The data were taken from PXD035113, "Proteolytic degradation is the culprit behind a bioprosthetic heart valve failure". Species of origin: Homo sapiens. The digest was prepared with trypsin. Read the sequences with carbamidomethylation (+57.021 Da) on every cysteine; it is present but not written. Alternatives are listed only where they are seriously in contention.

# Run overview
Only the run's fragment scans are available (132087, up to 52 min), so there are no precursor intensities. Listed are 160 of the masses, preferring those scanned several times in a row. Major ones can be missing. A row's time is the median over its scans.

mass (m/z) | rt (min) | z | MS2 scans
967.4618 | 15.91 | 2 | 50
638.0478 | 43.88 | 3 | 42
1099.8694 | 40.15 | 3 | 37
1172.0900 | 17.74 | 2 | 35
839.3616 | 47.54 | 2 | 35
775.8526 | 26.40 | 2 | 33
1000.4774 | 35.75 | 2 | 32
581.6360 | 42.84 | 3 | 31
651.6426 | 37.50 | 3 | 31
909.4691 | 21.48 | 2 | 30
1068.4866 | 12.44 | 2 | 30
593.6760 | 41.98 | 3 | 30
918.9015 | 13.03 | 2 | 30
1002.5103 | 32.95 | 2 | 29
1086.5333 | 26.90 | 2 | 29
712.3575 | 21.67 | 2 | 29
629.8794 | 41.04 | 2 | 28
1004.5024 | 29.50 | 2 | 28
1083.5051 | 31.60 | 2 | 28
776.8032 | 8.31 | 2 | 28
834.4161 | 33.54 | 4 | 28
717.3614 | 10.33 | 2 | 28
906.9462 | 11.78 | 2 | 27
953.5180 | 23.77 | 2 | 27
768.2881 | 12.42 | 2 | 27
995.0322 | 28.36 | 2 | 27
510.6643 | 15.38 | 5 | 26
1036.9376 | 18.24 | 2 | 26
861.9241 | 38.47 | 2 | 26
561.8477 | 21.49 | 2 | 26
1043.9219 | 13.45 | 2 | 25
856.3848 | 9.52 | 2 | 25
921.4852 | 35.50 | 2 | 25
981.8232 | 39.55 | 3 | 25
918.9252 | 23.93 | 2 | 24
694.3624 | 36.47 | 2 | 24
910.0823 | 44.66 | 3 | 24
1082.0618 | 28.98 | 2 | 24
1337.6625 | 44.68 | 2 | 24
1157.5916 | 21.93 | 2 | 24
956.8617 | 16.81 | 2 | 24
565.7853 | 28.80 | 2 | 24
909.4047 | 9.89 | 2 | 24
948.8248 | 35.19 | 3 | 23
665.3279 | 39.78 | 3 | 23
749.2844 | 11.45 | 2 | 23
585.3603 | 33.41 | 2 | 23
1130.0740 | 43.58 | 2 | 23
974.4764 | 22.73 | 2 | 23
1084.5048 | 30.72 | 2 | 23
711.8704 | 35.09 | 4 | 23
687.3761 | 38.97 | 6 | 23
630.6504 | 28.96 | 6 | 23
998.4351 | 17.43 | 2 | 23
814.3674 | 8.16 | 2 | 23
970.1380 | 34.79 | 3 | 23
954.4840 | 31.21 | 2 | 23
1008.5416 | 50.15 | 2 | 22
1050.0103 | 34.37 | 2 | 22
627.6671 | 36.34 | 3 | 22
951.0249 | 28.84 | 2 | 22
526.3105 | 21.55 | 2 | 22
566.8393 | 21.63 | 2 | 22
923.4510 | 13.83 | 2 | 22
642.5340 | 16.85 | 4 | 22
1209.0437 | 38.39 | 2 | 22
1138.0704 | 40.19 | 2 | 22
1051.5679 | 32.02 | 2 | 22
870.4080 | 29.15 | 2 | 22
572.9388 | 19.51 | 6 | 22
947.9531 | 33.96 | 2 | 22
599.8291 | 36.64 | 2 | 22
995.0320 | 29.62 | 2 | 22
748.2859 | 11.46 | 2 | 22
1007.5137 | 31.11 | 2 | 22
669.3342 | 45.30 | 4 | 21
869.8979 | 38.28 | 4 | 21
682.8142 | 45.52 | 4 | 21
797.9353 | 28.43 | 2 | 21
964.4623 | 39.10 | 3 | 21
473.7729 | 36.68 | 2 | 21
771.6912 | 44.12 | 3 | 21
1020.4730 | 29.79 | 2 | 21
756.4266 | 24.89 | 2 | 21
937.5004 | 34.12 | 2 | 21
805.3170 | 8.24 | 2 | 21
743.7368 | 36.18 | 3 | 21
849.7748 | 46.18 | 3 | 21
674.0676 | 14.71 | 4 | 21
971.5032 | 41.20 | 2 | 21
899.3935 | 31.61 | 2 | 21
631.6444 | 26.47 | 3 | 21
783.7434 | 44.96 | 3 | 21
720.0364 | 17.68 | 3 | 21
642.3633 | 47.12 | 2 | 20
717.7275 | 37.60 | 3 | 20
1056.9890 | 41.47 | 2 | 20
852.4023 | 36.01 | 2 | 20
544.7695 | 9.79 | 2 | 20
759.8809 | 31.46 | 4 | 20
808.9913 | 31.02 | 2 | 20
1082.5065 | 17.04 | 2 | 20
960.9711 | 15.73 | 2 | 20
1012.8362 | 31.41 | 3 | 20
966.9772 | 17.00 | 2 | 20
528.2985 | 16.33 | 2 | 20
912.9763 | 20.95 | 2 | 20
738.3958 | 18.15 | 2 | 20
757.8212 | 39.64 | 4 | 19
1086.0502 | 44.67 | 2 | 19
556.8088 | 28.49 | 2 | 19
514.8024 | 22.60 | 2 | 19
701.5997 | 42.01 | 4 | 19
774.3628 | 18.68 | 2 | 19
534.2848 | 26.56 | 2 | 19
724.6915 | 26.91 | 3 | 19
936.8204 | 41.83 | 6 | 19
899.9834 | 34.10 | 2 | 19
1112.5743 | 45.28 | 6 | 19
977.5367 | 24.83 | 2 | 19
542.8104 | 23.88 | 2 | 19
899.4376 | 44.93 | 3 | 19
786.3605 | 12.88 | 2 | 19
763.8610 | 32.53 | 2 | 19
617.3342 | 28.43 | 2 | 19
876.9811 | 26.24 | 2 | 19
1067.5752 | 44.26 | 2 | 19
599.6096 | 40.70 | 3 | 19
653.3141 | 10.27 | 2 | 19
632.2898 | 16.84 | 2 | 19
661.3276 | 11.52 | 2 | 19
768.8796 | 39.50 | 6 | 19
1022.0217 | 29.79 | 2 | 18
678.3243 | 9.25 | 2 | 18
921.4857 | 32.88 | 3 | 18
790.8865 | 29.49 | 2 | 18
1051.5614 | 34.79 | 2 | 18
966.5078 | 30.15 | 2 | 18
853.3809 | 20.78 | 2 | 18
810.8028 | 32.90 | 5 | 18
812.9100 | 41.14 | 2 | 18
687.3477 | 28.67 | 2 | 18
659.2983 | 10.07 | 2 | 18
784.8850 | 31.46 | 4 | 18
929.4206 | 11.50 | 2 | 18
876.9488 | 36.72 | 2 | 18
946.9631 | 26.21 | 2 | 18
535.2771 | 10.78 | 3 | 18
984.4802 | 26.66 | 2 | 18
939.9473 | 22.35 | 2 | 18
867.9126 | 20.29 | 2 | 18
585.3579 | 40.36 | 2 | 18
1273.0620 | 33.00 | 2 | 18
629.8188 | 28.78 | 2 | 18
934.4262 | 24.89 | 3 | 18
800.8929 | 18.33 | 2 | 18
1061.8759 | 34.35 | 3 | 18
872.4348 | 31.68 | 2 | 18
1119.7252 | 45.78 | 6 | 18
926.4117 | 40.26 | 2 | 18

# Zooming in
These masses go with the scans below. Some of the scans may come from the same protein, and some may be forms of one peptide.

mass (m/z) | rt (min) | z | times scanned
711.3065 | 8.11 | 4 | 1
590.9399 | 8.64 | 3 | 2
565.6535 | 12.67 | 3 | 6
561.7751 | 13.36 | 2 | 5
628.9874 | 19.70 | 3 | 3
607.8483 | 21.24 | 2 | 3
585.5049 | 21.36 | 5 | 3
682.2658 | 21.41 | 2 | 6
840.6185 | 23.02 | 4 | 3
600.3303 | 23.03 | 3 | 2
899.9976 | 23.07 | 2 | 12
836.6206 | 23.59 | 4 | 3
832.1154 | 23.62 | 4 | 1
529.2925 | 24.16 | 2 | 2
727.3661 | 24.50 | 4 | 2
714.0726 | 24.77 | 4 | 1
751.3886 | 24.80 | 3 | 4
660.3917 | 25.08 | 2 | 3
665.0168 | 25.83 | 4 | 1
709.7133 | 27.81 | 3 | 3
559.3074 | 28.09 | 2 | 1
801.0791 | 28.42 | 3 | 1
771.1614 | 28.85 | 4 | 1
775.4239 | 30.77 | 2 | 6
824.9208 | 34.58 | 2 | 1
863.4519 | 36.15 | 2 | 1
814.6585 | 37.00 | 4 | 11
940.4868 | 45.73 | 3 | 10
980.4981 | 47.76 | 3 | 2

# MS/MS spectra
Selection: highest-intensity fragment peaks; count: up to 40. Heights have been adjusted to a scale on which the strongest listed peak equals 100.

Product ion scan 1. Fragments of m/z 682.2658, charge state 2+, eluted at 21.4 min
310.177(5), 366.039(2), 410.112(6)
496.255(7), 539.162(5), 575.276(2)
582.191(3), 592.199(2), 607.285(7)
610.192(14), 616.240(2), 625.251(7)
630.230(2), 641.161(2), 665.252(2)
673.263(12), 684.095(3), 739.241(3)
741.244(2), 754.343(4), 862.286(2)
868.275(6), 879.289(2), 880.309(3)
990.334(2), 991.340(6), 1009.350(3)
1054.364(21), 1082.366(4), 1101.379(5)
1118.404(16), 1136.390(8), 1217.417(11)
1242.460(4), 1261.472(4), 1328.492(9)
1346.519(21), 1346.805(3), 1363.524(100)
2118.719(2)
What each peak is: no ion series assigned
Suggested sequence: none found

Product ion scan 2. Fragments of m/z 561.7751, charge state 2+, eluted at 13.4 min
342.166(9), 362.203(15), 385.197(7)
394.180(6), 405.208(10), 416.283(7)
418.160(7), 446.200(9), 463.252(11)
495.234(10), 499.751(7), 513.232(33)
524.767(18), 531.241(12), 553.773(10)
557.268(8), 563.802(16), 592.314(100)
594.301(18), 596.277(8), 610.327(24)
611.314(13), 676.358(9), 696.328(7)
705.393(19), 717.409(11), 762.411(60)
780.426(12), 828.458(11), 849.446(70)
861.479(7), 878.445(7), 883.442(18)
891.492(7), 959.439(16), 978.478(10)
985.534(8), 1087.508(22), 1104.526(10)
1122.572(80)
What each peak is: 362.20: y3; 592.31: y5; 705.39: y6; 762.41: y7; 849.45: y8; 978.48: y9; 418.16: b5; 531.24: b6; 513.23: b6-18; 446.20: FT(-h2o)NT internal
Suggested sequence: GSESGIFT(-h2o)NTK 55%; other 45%
Source protein: Fibrinogen alpha chain (FGA, P02671), if the peptide is right

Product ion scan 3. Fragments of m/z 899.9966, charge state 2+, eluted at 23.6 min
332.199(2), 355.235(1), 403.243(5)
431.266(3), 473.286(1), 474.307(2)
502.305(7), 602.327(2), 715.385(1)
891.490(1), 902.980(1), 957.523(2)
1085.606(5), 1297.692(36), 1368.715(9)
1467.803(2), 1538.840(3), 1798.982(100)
What each peak is: 473.29: y4; 602.33: y5; 1085.61: y9; 1297.69: y11; 1368.72: y12; 1467.80: y13; 1538.84: y14; 332.20: b3; 431.27: b4; 502.31: b5; 474.31: a5; 891.49: precursor-17^2; 1798.98: precursor
Suggested sequence: LFAVAPN(deam)QNLKEQGLR 85%; other 15%
Source protein: Collagen alpha-2(VI) chain (COL6A2, P12110)

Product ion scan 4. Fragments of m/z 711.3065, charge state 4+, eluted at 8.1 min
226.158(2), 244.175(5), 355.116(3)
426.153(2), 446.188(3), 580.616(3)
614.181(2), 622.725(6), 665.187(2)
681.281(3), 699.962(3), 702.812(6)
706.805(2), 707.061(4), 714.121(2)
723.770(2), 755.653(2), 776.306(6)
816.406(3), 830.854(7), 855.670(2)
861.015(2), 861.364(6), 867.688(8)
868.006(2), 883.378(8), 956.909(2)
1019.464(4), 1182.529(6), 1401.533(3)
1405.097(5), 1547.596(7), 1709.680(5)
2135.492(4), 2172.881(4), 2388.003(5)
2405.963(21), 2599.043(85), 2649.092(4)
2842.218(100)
What each peak is: 1019.46: y10; 1182.53: y11; 883.38: y24^3; 355.12: b3; 426.15: b4; 622.73: b11^2; 723.77: b13^2; 1547.60: b14; 830.85: b15^2; 2599.04: b24; 706.81: precursor-18^4; 707.06: precursor-17^4
Suggested sequence: GHCANSCERGDTTTLYSQGGHGHDPK 90%
Source protein: Latent-transforming growth factor beta-binding protein 2 (LTBP2, Q14767)

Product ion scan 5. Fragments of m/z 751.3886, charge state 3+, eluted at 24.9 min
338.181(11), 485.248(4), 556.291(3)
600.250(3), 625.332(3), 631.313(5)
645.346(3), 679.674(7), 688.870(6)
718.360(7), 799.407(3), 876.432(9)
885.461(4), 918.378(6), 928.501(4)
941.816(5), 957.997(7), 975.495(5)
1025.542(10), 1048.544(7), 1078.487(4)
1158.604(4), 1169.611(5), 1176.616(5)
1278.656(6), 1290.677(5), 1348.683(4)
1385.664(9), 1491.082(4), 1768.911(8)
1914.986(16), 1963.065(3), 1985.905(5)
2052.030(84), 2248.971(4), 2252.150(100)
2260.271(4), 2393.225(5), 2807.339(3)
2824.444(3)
What each peak is: 631.31: y6; 718.36: y7; 876.43: y9; 975.50: y10; 1385.66: y14; 799.41: y16^2; 1914.99: y19; 958.00: y19^2; 2052.03: y20; 338.18: b3; 485.25: b4; 556.29: b5; 688.87: b13^2; 2252.15: precursor
Suggested sequence: TVHFAVVITDGHVTGSPCGGIK 90%
Source protein: Collagen alpha-2(VI) chain (COL6A2, P12110)

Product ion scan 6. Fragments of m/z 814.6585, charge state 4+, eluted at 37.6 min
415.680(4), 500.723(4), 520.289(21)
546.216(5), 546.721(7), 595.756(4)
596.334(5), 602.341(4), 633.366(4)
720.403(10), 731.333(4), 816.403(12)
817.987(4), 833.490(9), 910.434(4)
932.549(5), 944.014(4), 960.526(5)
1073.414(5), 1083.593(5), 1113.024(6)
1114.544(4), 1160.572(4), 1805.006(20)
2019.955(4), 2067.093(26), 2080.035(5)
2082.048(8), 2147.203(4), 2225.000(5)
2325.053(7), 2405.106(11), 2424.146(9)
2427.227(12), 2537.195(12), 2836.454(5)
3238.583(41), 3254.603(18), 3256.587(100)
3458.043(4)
What each peak is: 520.29: y4; 633.37: y5; 720.40: y6; 833.49: y7; 932.55: y8; 1805.01: y16; 602.34: y16^3; 960.53: y17^2; 2067.09: y18; 1083.59: y19^2; 2427.23: y21; 1073.41: b9-17; 2405.11: b21-18
Suggested sequence: SCRPNDVTCVFDPVHTISHTVISLPTFR 90%
Source protein: Fibulin-1 (FBLN1, P23142)

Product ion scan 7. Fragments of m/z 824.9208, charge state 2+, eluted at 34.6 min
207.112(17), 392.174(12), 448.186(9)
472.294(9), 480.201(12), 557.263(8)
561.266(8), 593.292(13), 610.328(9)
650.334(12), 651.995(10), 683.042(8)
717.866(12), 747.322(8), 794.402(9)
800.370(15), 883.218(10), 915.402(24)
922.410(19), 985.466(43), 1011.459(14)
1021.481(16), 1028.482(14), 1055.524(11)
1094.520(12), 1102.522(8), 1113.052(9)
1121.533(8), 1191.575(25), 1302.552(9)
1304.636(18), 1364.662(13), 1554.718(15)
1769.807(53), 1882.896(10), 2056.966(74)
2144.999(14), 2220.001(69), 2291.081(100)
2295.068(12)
What each peak is: 922.41: y8; 1021.48: y9; 1191.58: y11; 610.33: b6-18
Suggested sequence: WVATGIVSWGIGCSR 60%; other 40%
Source protein: Complement C1r subcomponent (C1R, P00736), if the peptide is right
Another precursor seems to contribute: AIAYSSLSQSYLYIDWTDNHK, charge 3, m/z 825.73; its peaks: 593.29: b6; 800.37: y6; 915.40: y7; 1028.48: y8; 1554.72: y12; 1769.81: y14; 1882.90: y15; 2056.97: y17

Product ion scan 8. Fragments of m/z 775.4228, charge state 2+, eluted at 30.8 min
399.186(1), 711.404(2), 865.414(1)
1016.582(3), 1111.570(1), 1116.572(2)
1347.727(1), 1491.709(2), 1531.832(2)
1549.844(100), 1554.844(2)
What each peak is: 1016.58: y8; 1549.84: precursor
Suggested sequence: EFTRPEEIIFLR 60%; other 40%
Source protein: Fibulin-1 (FBLN1, P23142), if the peptide is right

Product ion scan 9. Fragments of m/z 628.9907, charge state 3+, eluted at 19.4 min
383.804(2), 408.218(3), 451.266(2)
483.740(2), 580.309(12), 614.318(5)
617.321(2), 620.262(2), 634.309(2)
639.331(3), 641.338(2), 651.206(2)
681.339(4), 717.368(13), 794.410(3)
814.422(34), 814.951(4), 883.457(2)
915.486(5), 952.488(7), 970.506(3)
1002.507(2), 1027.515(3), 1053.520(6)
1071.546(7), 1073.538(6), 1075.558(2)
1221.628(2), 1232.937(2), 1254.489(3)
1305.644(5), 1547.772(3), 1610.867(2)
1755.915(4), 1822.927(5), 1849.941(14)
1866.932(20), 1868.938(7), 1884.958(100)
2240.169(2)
What each peak is: 451.27: y3; 580.31: y4; 717.37: y5; 814.42: y6; 1002.51: y8; 1073.54: y9; 1755.92: y15; 883.46: b8; 970.51: b9; 1071.55: b10; 1305.64: b12; 1547.77: b14; 681.34: b6-18; 794.41: b7-18; 952.49: b9-18; 1053.52: b10-18; 1884.96: precursor
Suggested sequence: EQGLRDIASTPHELYR 99%
Source protein: Collagen alpha-2(VI) chain (COL6A2, P12110)

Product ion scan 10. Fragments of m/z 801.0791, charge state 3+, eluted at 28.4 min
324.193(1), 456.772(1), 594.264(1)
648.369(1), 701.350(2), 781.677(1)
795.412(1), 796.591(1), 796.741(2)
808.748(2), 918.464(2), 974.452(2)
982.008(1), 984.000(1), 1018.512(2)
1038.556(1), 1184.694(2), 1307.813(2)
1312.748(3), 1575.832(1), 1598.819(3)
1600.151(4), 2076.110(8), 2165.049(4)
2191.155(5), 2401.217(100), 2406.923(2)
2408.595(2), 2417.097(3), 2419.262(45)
What each peak is: 1184.69: y10; 1312.75: y11; 982.01: y16^2; 2076.11: y17; 1038.56: y17^2; 2191.16: y18; 974.45: b8; 648.37: y11-17^2; 795.41: precursor-17^3
Suggested sequence: (pyro)-EVDLKDYEDQQKQLEQVIAK 35%; other 65%
Source protein: Fibrinogen alpha chain (FGA, P02671), if the peptide is right

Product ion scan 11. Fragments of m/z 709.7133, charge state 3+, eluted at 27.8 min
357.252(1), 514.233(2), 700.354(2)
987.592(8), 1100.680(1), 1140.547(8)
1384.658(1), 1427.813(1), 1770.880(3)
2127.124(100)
What each peak is: 357.25: y3; 987.59: y9; 1100.68: y10; 700.35: b6; 514.23: b9^2; 1140.55: b10; 1384.66: b12; 1770.88: b16; 2127.12: precursor
Suggested sequence: GRTCPKPDDLPFSTVVPLK 90%
Source protein: Beta-2-glycoprotein 1 (APOH, P02749)

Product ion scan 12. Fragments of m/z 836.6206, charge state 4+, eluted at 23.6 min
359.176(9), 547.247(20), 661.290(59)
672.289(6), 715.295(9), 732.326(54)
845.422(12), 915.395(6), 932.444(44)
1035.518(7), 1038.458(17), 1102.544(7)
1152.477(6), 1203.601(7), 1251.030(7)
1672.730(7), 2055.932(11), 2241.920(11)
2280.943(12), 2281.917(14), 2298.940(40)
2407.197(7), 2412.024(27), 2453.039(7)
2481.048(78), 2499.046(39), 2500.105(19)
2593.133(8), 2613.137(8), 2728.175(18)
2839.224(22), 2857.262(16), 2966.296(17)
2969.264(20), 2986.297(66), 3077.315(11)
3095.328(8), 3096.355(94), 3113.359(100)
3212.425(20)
What each peak is: 547.25: y4; 661.29: y5; 732.33: y6; 845.42: y7; 932.44: y8; 1102.54: y10; 1203.60: y11; 2728.18: y23; 3113.36: y26; 1038.46: y26^3; 3212.43: y27; 359.18: b3; 2241.92: b18; 2298.94: b19; 2412.02: b20; 2499.05: b21; 715.30: y6-17; 2839.22: y24-17; 3095.33: y26-18; 3096.36: y26-17; 2280.94: b19-18; 2281.92: b19-17; 2481.05: b21-18
Suggested sequence: MVQEQCCHSQLEELHCATGISLANEQDR 90%
Source protein: Fibulin-1 (FBLN1, P23142)

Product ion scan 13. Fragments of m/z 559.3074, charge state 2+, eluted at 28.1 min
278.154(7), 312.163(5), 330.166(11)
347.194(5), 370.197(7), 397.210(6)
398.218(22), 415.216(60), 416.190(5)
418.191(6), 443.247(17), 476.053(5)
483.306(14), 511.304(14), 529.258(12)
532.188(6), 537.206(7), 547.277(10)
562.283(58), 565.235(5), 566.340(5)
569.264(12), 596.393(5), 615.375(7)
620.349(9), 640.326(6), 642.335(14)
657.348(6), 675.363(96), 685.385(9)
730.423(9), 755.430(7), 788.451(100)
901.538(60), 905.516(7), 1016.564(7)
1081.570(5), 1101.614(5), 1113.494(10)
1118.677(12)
What each peak is: 278.15: y2; 415.22: y3; 562.28: y4; 675.36: y5; 788.45: y6; 901.54: y7; 1016.56: y8; 330.17: b3; 443.25: b4; 685.39: b6-18; 398.22: LFH internal; 511.30: LLFH internal; 529.26: LFHM internal
Suggested sequence: TDILLFHMK 99%
Source protein: Collagen alpha-2(VI) chain (COL6A2, P12110)

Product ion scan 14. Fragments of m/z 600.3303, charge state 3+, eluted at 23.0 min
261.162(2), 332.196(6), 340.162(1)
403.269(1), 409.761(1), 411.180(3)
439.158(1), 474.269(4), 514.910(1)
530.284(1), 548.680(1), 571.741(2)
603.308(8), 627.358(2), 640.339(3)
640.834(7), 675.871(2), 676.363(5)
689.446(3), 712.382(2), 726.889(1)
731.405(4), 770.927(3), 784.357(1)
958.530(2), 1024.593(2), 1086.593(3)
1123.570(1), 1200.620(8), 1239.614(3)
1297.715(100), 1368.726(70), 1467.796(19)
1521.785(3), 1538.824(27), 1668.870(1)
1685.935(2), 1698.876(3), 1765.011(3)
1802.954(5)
Same neutral mass as scan 3, at another charge. A modification may sit on another residue here, which would move the fragments between the two sites. The peaks in common include scan 3's b3, y12, y13 and y14.
What each peak is: 474.27: y4; 603.31: y5; 731.41: y6; 958.53: y8; 1086.59: y9; 1200.62: y10; 1368.73: y12; 1467.80: y13; 1538.82: y14; 261.16: b2; 332.20: b3; 640.34: y11-18^2; 640.83: y11-17^2; 675.87: y12-18^2; 676.36: y12-17^2; 1521.79: y14-17; 1668.87: y15-17; 340.16: PNQ internal
Suggested sequence: LFAVAPNQNLKEQ(deam)GLR 90%
Source protein: Collagen alpha-2(VI) chain (COL6A2, P12110)

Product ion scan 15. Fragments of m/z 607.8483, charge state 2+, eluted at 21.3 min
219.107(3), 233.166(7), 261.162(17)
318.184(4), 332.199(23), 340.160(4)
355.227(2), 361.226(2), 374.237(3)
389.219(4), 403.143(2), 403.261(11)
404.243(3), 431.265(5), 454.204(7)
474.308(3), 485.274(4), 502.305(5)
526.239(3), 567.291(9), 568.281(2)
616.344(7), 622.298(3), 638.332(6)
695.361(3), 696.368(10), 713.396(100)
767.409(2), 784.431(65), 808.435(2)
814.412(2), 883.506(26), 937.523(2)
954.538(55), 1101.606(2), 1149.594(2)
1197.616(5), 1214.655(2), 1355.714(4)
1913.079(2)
Against scan 14, the neutral mass is about 584.29 Da lighter. Recurring here: that scan's b2 and b3. Moved by the same mass: that scan's y8 to 374.24 (y3 here), y10 to 616.34 (y5 here), y12 to 784.43 (y7 here), y13 to 883.51 (y8 here), y14 to 954.54 (y9 here).
What each peak is: 374.24: y3; 616.34: y5; 784.43: y7; 883.51: y8; 954.54: y9; 1101.61: y10; 261.16: b2; 332.20: b3; 431.27: b4; 502.31: b5; 713.40: b7; 485.27: y4-17; 767.41: y7-17; 937.52: y9-17; 696.37: b7-17; 233.17: a2; 474.31: a5; 318.18: FAV internal; 340.16: PNQ internal; 389.22: FAVA internal; 454.20: PNQN internal; 567.29: PNQNL internal
Suggested sequence: LFAVAPNQNLK 99%
Source protein: Collagen alpha-2(VI) chain (COL6A2, P12110)

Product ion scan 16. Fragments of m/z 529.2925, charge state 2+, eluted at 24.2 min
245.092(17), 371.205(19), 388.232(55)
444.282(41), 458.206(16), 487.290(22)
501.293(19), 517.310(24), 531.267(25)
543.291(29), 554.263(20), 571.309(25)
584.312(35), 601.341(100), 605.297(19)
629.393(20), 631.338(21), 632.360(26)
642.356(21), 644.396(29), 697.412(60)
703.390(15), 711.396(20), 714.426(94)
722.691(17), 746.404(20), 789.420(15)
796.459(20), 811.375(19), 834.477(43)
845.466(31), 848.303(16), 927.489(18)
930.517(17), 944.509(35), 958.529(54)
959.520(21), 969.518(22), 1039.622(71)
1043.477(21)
What each peak is: no ion series assigned
Suggested sequence: unidentified

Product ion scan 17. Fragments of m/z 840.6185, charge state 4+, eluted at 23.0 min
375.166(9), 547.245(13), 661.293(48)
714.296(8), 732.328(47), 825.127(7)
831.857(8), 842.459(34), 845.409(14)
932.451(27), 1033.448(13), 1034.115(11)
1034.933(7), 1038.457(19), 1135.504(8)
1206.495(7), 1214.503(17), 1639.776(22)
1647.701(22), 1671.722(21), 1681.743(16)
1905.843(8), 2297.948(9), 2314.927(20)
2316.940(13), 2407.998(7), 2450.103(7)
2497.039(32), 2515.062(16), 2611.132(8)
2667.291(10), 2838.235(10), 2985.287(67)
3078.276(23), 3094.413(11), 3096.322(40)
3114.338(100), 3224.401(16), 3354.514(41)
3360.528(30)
Relative to scan 12, this peptide measures about 15.99 Da heavier. The peaks in common include that scan's y4, y5, y6, y7, y8 and y26^3. Shifted by that mass: that scan's b3 to 375.17, b19 to 2314.93, b21 to 2515.06.
What each peak is: 547.25: y4; 661.29: y5; 732.33: y6; 845.41: y7; 932.45: y8; 2985.29: y25; 1038.46: y26^3; 375.17: b3; 2314.93: b19; 1214.50: b20^2; 2515.06: b21; 2838.24: y24-18; 3096.32: y26-17; 2297.95: b19-17; 2497.04: b21-18; 2611.13: b22-17
Suggested sequence: M(ox)VQEQCCHSQLEELHCATGISLANEQDR 90%
Source protein: Fibulin-1 (FBLN1, P23142)

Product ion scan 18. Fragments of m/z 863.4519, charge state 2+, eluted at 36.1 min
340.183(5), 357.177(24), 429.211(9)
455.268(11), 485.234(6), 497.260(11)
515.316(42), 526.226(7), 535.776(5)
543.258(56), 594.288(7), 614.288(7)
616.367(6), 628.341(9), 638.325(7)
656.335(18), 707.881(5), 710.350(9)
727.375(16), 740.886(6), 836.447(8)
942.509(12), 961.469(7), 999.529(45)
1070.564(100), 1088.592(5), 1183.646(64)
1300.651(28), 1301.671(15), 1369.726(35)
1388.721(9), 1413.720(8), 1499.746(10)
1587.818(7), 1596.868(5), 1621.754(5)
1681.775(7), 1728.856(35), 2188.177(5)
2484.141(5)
What each peak is: 515.32: y5; 616.37: y6; 942.51: y9; 999.53: y10; 1070.56: y11; 535.78: y11^2; 1183.65: y12; 1369.73: y13; 357.18: b3; 543.26: b4; 656.34: b5; 727.38: b6; 740.89: y14-18^2; 526.23: b4-17; 638.33: b5-18; 710.35: b6-17; 628.34: a5; 429.21: LEW internal
Suggested sequence: NLEWIAGGT(-h2o)WTPSALK 35%; other 65%
Source protein: Collagen alpha-2(VI) chain (COL6A2, P12110), if the peptide is right

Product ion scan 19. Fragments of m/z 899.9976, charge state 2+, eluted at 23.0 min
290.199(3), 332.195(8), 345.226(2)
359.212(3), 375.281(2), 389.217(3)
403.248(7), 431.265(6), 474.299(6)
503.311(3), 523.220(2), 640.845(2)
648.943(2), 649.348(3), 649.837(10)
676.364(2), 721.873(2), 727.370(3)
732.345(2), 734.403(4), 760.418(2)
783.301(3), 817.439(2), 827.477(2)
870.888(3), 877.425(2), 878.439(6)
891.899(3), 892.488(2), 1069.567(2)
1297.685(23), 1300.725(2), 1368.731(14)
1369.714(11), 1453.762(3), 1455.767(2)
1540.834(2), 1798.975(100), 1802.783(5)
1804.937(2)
What each peak is: 345.23: y3; 1297.69: y11; 649.35: y11^2; 1368.73: y12; 734.40: y13^2; 332.20: b3; 431.27: b4; 1069.57: b10; 640.85: y11-17^2; 676.36: y12-17^2; 1798.98: precursor; 389.22: FAVA internal
Suggested sequence: LFAVAPN(deam)QNLKEQGLR 15%; LFAVAPNQN(deam)LKEQGLR 10%; LFAVAPNQ(deam)NLKEQGLR 10%; other 65%
Same sequence; the site is what is uncertain.
Source protein: Collagen alpha-2(VI) chain (COL6A2, P12110), if the peptide is right

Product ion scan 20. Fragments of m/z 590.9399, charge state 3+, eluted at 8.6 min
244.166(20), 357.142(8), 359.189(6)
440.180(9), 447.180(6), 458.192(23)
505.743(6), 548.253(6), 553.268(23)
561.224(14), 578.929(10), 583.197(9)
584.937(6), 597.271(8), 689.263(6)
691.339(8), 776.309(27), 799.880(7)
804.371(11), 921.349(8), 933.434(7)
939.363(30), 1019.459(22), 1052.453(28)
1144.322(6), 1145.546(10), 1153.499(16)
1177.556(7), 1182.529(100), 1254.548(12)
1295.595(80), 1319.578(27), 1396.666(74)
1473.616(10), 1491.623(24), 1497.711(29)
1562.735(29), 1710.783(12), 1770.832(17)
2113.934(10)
What each peak is: 244.17: y2; 359.19: y3; 553.27: y5; 804.37: y8; 1019.46: y10; 1182.53: y11; 1295.60: y12; 1396.67: y13; 1497.71: y14; 799.88: y15^2; 357.14: b4-18; 458.19: b5-18; 584.94: precursor-18^3
Suggested sequence: GDTTTLYSQGGHGHDPK 99%
Source protein: Latent-transforming growth factor beta-binding protein 2 (LTBP2, Q14767)

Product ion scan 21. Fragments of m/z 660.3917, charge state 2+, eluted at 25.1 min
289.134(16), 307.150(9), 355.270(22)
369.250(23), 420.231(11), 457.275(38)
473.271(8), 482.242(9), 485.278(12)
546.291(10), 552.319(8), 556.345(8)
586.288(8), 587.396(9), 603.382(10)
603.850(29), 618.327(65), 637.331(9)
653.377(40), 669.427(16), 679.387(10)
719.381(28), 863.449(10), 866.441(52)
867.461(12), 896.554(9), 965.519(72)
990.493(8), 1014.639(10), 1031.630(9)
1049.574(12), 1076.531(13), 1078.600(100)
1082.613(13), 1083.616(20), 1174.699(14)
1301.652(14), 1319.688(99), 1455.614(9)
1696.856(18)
What each peak is: 420.23: y3; 618.33: y5; 719.38: y6; 866.44: y7; 965.52: y8; 1078.60: y9; 603.85: y10^2; 355.27: b3; 289.13: y2-18
Suggested sequence: IKIVFTPTICK 99%
Source protein: Latent-transforming growth factor beta-binding protein 2 (LTBP2, Q14767)

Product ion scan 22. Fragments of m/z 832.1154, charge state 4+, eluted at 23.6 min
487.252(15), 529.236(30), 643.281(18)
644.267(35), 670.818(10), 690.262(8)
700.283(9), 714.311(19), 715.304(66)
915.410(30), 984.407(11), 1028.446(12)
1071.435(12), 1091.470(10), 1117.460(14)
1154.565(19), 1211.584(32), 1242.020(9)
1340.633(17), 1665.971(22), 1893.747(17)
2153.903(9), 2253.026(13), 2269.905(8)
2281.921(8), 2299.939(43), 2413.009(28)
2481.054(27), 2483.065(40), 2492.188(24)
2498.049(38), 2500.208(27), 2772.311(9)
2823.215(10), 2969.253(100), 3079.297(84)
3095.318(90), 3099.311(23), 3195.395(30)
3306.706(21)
What each peak is: 529.24: y4; 643.28: y5; 714.31: y6; 2253.03: y20; 3095.32: y26; 2281.92: b19-17; 2481.05: b21-18
Suggested sequence: MVQEQCCHSQLEELHCATGISLANEQD(-h2o)R 20%; MVQEQCCHSQLEELHCATGISLANE(-h2o)QDR 20%; other 60%
Same sequence; the site is what is uncertain.
Source protein: Fibulin-1 (FBLN1, P23142), if the peptide is right

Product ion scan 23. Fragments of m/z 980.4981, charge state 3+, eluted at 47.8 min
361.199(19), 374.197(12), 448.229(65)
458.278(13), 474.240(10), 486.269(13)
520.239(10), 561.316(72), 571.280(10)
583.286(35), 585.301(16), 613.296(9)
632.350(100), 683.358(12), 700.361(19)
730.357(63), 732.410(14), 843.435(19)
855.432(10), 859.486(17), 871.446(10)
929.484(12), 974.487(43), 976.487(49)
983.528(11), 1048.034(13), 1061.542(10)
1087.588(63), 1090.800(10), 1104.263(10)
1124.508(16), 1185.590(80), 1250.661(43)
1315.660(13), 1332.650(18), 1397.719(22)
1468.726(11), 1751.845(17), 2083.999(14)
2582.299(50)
What each peak is: 361.20: y2; 448.23: y3; 561.32: y4; 632.35: y5; 859.49: y7; 974.49: y8; 1087.59: y9; 1250.66: y10; 1397.72: y11; 2582.30: y21; 583.29: b5; 730.36: b6; 843.44: b7; 1751.85: y14-17; 1332.65: y22-17^2; 486.27: PQFI internal; 520.24: YLDQ internal
Suggested sequence: (pyro)-QFVPQFISQLQNEFYLDQVALSWR 99%
Source protein: Collagen alpha-2(VI) chain (COL6A2, P12110)

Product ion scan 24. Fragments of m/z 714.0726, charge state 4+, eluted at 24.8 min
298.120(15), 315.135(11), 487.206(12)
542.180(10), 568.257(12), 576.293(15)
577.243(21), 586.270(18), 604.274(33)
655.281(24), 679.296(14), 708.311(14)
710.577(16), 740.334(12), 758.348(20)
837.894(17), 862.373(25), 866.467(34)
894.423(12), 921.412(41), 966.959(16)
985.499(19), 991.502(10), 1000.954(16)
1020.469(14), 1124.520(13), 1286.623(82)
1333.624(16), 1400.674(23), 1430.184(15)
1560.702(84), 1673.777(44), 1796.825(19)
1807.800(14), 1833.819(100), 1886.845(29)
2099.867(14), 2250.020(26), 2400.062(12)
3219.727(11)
What each peak is: no ion series assigned
Suggested sequence: not identified

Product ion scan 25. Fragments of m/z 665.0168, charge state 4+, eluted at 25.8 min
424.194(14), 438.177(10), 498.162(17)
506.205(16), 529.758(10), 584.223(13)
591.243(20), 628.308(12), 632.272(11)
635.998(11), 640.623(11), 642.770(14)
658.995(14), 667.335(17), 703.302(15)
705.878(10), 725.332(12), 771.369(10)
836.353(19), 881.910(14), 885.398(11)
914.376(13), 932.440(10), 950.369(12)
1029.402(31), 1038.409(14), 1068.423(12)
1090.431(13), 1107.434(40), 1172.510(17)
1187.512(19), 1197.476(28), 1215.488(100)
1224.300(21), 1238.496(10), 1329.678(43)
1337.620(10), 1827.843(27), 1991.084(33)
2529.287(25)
What each peak is: 725.33: y5; 836.35: y6; 1038.41: y8; 424.19: b4; 584.22: b5; 914.38: b8; 1029.40: b9; 1215.49: b10; 438.18: b11^3; 506.21: b9-18^2; 1197.48: b10-18
Suggested sequence: HQSACKDSDWPFCSDE(-h2o)DWNYK 20%; HQSACKDSDWPFCS(-h2o)DEDWNYK 10%; HQSACKDSDWPFCSD(-h2o)EDWNYK 10%; other 60%
Same sequence; the site is what is uncertain.
Source protein: Fibrinogen alpha chain (FGA, P02671), if the peptide is right

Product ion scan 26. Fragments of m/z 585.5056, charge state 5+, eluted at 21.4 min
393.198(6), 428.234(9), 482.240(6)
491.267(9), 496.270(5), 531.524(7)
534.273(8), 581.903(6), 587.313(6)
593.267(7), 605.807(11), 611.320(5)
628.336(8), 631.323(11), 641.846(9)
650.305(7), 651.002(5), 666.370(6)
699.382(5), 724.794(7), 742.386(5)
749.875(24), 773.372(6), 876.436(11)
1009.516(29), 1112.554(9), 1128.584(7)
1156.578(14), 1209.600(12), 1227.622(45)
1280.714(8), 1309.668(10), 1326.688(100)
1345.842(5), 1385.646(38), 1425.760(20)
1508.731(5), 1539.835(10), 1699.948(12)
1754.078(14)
Compared with scan 5, the neutral mass is about 671.35 Da heavier. Recurring here: scan 5's y6, y9 and y14. Moved by the same mass: that scan's b3 to 1009.52 (b9 here), b4 to 1156.58 (b10 here), b5 to 1227.62 (b11 here).
What each peak is: 534.27: y5; 631.32: y6; 876.44: y9; 1112.55: y11; 1385.65: y14; 749.88: y15^2; 1009.52: b9; 1156.58: b10; 1227.62: b11; 1326.69: b12; 1425.76: b13; 1209.60: b11-18; 605.81: b11-17^2; 1309.67: b12-17; 1128.58: a10; 581.90: precursor-18^5
Suggested sequence: QDRSKGTVHFAVVITDGHVTGSPCGGIK 90%
Source protein: Collagen alpha-2(VI) chain (COL6A2, P12110)

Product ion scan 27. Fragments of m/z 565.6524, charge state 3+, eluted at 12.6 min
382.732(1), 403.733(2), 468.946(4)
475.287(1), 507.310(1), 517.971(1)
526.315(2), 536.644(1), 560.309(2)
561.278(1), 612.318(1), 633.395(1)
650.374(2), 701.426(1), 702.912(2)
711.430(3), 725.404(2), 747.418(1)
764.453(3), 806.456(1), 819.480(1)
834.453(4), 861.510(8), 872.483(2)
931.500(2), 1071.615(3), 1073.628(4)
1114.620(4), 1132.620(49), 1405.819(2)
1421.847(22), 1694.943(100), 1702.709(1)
What each peak is: 764.45: y7; 382.73: y7^2; 861.51: y8; 1421.85: y13; 711.43: y13^2; 536.64: y15^3; 834.45: b8; 931.50: b9; 650.37: y6-17; 747.42: y7-17; 702.91: y13-17^2; 806.46: a8; 1694.94: precursor
Suggested sequence: SGEPPRPLPPAAPRPR 60%; other 40%
Source protein: Latent-transforming growth factor beta-binding protein 2 (LTBP2, Q14767), if the peptide is right

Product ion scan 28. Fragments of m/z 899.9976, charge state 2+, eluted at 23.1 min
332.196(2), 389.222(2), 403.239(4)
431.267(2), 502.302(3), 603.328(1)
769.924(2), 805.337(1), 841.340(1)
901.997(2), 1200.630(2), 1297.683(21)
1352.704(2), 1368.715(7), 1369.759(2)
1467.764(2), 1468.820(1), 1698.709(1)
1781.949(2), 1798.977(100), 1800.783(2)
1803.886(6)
What each peak is: 1200.63: y10; 1297.68: y11; 1368.72: y12; 1467.76: y13; 769.92: y14^2; 332.20: b3; 431.27: b4; 502.30: b5; 1798.98: precursor
Suggested sequence: LFAVAPN(deam)QNLKEQGLR 35%; LFAVAPNQN(deam)LKEQGLR 25%; LFAVAPNQ(deam)NLKEQGLR 10%; LFAVAPNQNLKEQ(deam)GLR 10%; other 20%
Same sequence; the site is what is uncertain.
Source protein: Collagen alpha-2(VI) chain (COL6A2, P12110)

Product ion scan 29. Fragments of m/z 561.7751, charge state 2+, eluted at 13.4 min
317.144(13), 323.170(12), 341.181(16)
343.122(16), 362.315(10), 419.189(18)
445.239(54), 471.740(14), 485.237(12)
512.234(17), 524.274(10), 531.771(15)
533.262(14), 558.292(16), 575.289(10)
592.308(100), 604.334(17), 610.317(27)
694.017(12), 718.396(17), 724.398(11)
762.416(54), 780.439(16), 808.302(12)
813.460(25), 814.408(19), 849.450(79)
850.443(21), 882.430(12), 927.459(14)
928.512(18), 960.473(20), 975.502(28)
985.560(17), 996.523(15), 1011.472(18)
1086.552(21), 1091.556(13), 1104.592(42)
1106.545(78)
What each peak is: no ion series assigned
Suggested sequence: unassigned

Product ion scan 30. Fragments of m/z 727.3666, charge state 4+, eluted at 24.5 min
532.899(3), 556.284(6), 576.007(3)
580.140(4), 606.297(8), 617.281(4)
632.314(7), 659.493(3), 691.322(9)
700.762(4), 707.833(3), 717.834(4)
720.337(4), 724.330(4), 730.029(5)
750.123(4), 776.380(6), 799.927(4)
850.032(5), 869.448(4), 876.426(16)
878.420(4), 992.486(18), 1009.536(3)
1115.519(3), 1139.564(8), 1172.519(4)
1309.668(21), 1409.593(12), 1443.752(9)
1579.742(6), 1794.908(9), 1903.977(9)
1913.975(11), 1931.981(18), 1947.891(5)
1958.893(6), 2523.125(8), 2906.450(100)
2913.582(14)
Compared with scan 5, the neutral mass is about 654.29 Da heavier. The peaks in common include scan 5's y9. Shifted by that mass: scan 5's b3 to 992.49 (b9 here), b4 to 1139.56 (b10 here).
What each peak is: 876.43: y9; 992.49: b9; 1139.56: b10; 1309.67: b12; 869.45: b16^2; 1794.91: b17; 1931.98: b18; 1913.98: b18-18; 1903.98: a18; 2906.45: precursor
Suggested sequence: (pyro)-QDRSKGTVHFAVVITDGHVTGSPCGGIK 90%
Source protein: Collagen alpha-2(VI) chain (COL6A2, P12110)

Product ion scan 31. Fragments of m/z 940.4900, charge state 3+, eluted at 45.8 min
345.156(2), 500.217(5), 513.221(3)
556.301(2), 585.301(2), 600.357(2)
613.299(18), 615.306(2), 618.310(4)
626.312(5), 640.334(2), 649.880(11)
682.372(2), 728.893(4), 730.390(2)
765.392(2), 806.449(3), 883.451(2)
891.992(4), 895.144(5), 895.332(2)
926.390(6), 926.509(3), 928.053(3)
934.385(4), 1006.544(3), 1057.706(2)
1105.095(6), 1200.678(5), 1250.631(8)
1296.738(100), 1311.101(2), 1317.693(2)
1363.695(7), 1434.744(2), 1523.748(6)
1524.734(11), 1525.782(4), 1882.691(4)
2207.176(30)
What each peak is: 1296.74: y12; 728.89: y13^2; 2207.18: y20; 500.22: b4; 613.30: b5; 1250.63: b11; 1523.75: b13
Suggested sequence: WSPELPVCAPIICPPPSIPTFATLR 60%; other 40%
Source protein: Beta-2-glycoprotein 1 (APOH, P02749), if the peptide is right

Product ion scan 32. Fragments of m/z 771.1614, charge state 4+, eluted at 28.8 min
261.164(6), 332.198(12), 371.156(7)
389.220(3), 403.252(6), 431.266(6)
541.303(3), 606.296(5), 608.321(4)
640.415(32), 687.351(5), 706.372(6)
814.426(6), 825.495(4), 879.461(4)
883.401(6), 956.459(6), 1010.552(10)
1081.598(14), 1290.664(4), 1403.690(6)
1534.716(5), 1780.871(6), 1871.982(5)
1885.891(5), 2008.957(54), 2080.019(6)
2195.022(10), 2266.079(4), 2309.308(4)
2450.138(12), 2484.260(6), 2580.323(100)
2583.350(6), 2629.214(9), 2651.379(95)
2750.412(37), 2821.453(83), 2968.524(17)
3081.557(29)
What each peak is: 814.43: y6; 2580.32: y22; 1290.66: y22^2; 2651.38: y23; 2750.41: y24; 2821.45: y25; 2968.52: y26; 261.16: b2; 332.20: b3; 431.27: b4; 2484.26: b23-18; 389.22: FAVA internal
Suggested sequence: LFAVAPN(deam)QNLKEQGLRDIASTPHELYR 25%; LFAVAPNQN(deam)LKEQGLRDIASTPHELYR 20%; LFAVAPNQ(deam)NLKEQGLRDIASTPHELYR 5%; other 50%
Same sequence; the site is what is uncertain.
Source protein: Collagen alpha-2(VI) chain (COL6A2, P12110), if the peptide is right

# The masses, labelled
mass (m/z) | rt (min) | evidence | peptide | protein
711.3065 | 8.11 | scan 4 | GHCANSCERGDTTTLYSQGGHGHDPK | LTBP2
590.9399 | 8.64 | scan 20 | GDTTTLYSQGGHGHDPK | LTBP2
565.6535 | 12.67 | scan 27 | SGEPPRPLPPAAPRPR (uncertain) | LTBP2, if the peptide is right
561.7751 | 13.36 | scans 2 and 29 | GSESGIFT(-h2o)NTK (uncertain) | FGA, if the peptide is right
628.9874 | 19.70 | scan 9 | EQGLRDIASTPHELYR | COL6A2
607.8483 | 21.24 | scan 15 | LFAVAPNQNLK | COL6A2
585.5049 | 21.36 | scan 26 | QDRSKGTVHFAVVITDGHVTGSPCGGIK | COL6A2
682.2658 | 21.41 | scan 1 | unassigned | -
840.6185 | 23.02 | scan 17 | M(ox)VQEQCCHSQLEELHCATGISLANEQDR | FBLN1
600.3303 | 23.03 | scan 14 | LFAVAPNQNLKEQ(deam)GLR | COL6A2
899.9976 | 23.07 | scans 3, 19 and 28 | LFAVAPN(deam)QNLKEQGLR | COL6A2
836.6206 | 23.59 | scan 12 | MVQEQCCHSQLEELHCATGISLANEQDR | FBLN1
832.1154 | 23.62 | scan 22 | MVQEQCCHSQLEELHCATGISLANEQD(-h2o)R (only a guess) | FBLN1, if the peptide is right
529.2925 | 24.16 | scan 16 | unassigned | -
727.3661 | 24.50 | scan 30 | (pyro)-QDRSKGTVHFAVVITDGHVTGSPCGGIK | COL6A2
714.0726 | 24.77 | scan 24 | unassigned | -
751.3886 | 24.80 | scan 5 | TVHFAVVITDGHVTGSPCGGIK | COL6A2
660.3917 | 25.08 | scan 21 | IKIVFTPTICK | LTBP2
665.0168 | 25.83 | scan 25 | HQSACKDSDWPFCSDE(-h2o)DWNYK (only a guess) | FGA, if the peptide is right
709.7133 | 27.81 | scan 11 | GRTCPKPDDLPFSTVVPLK | APOH
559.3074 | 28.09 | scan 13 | TDILLFHMK | COL6A2
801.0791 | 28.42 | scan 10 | (pyro)-EVDLKDYEDQQKQLEQVIAK (only a guess) | FGA, if the peptide is right
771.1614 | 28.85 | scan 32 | LFAVAPN(deam)QNLKEQGLRDIASTPHELYR (only a guess) | COL6A2, if the peptide is right
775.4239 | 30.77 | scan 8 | EFTRPEEIIFLR (uncertain) | FBLN1, if the peptide is right
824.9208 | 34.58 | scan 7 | WVATGIVSWGIGCSR (uncertain) | C1R, if the peptide is right
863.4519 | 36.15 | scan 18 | NLEWIAGGT(-h2o)WTPSALK (only a guess) | COL6A2, if the peptide is right
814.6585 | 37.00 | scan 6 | SCRPNDVTCVFDPVHTISHTVISLPTFR | FBLN1
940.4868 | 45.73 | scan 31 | WSPELPVCAPIICPPPSIPTFATLR (uncertain) | APOH, if the peptide is right
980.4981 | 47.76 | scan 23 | (pyro)-QFVPQFISQLQNEFYLDQVALSWR | COL6A2

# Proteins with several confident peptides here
- Scans 3, 5, 9, 13, 14, 15, 23, 26, 28 and 30: 7 peptides of Collagen alpha-2(VI) chain (COL6A2, P12110). These scans cover residues 63-95, 147-174 and 187-213 of its 1019 residues. Scans 18, 19 and 32 may belong here too.
- Scans 4, 20 and 21: 3 peptides of Latent-transforming growth factor beta-binding protein 2 (LTBP2, Q14767). These scans cover residues 351-361 and 367-392 of its 1821 residues. Scan 27 may belong here too.
- Scans 6, 12 and 17: 2 peptides of Fibulin-1 (FBLN1, P23142). These scans cover residues 63-90 and 580-607 of its 703 residues. Scans 8 and 22 may belong here too.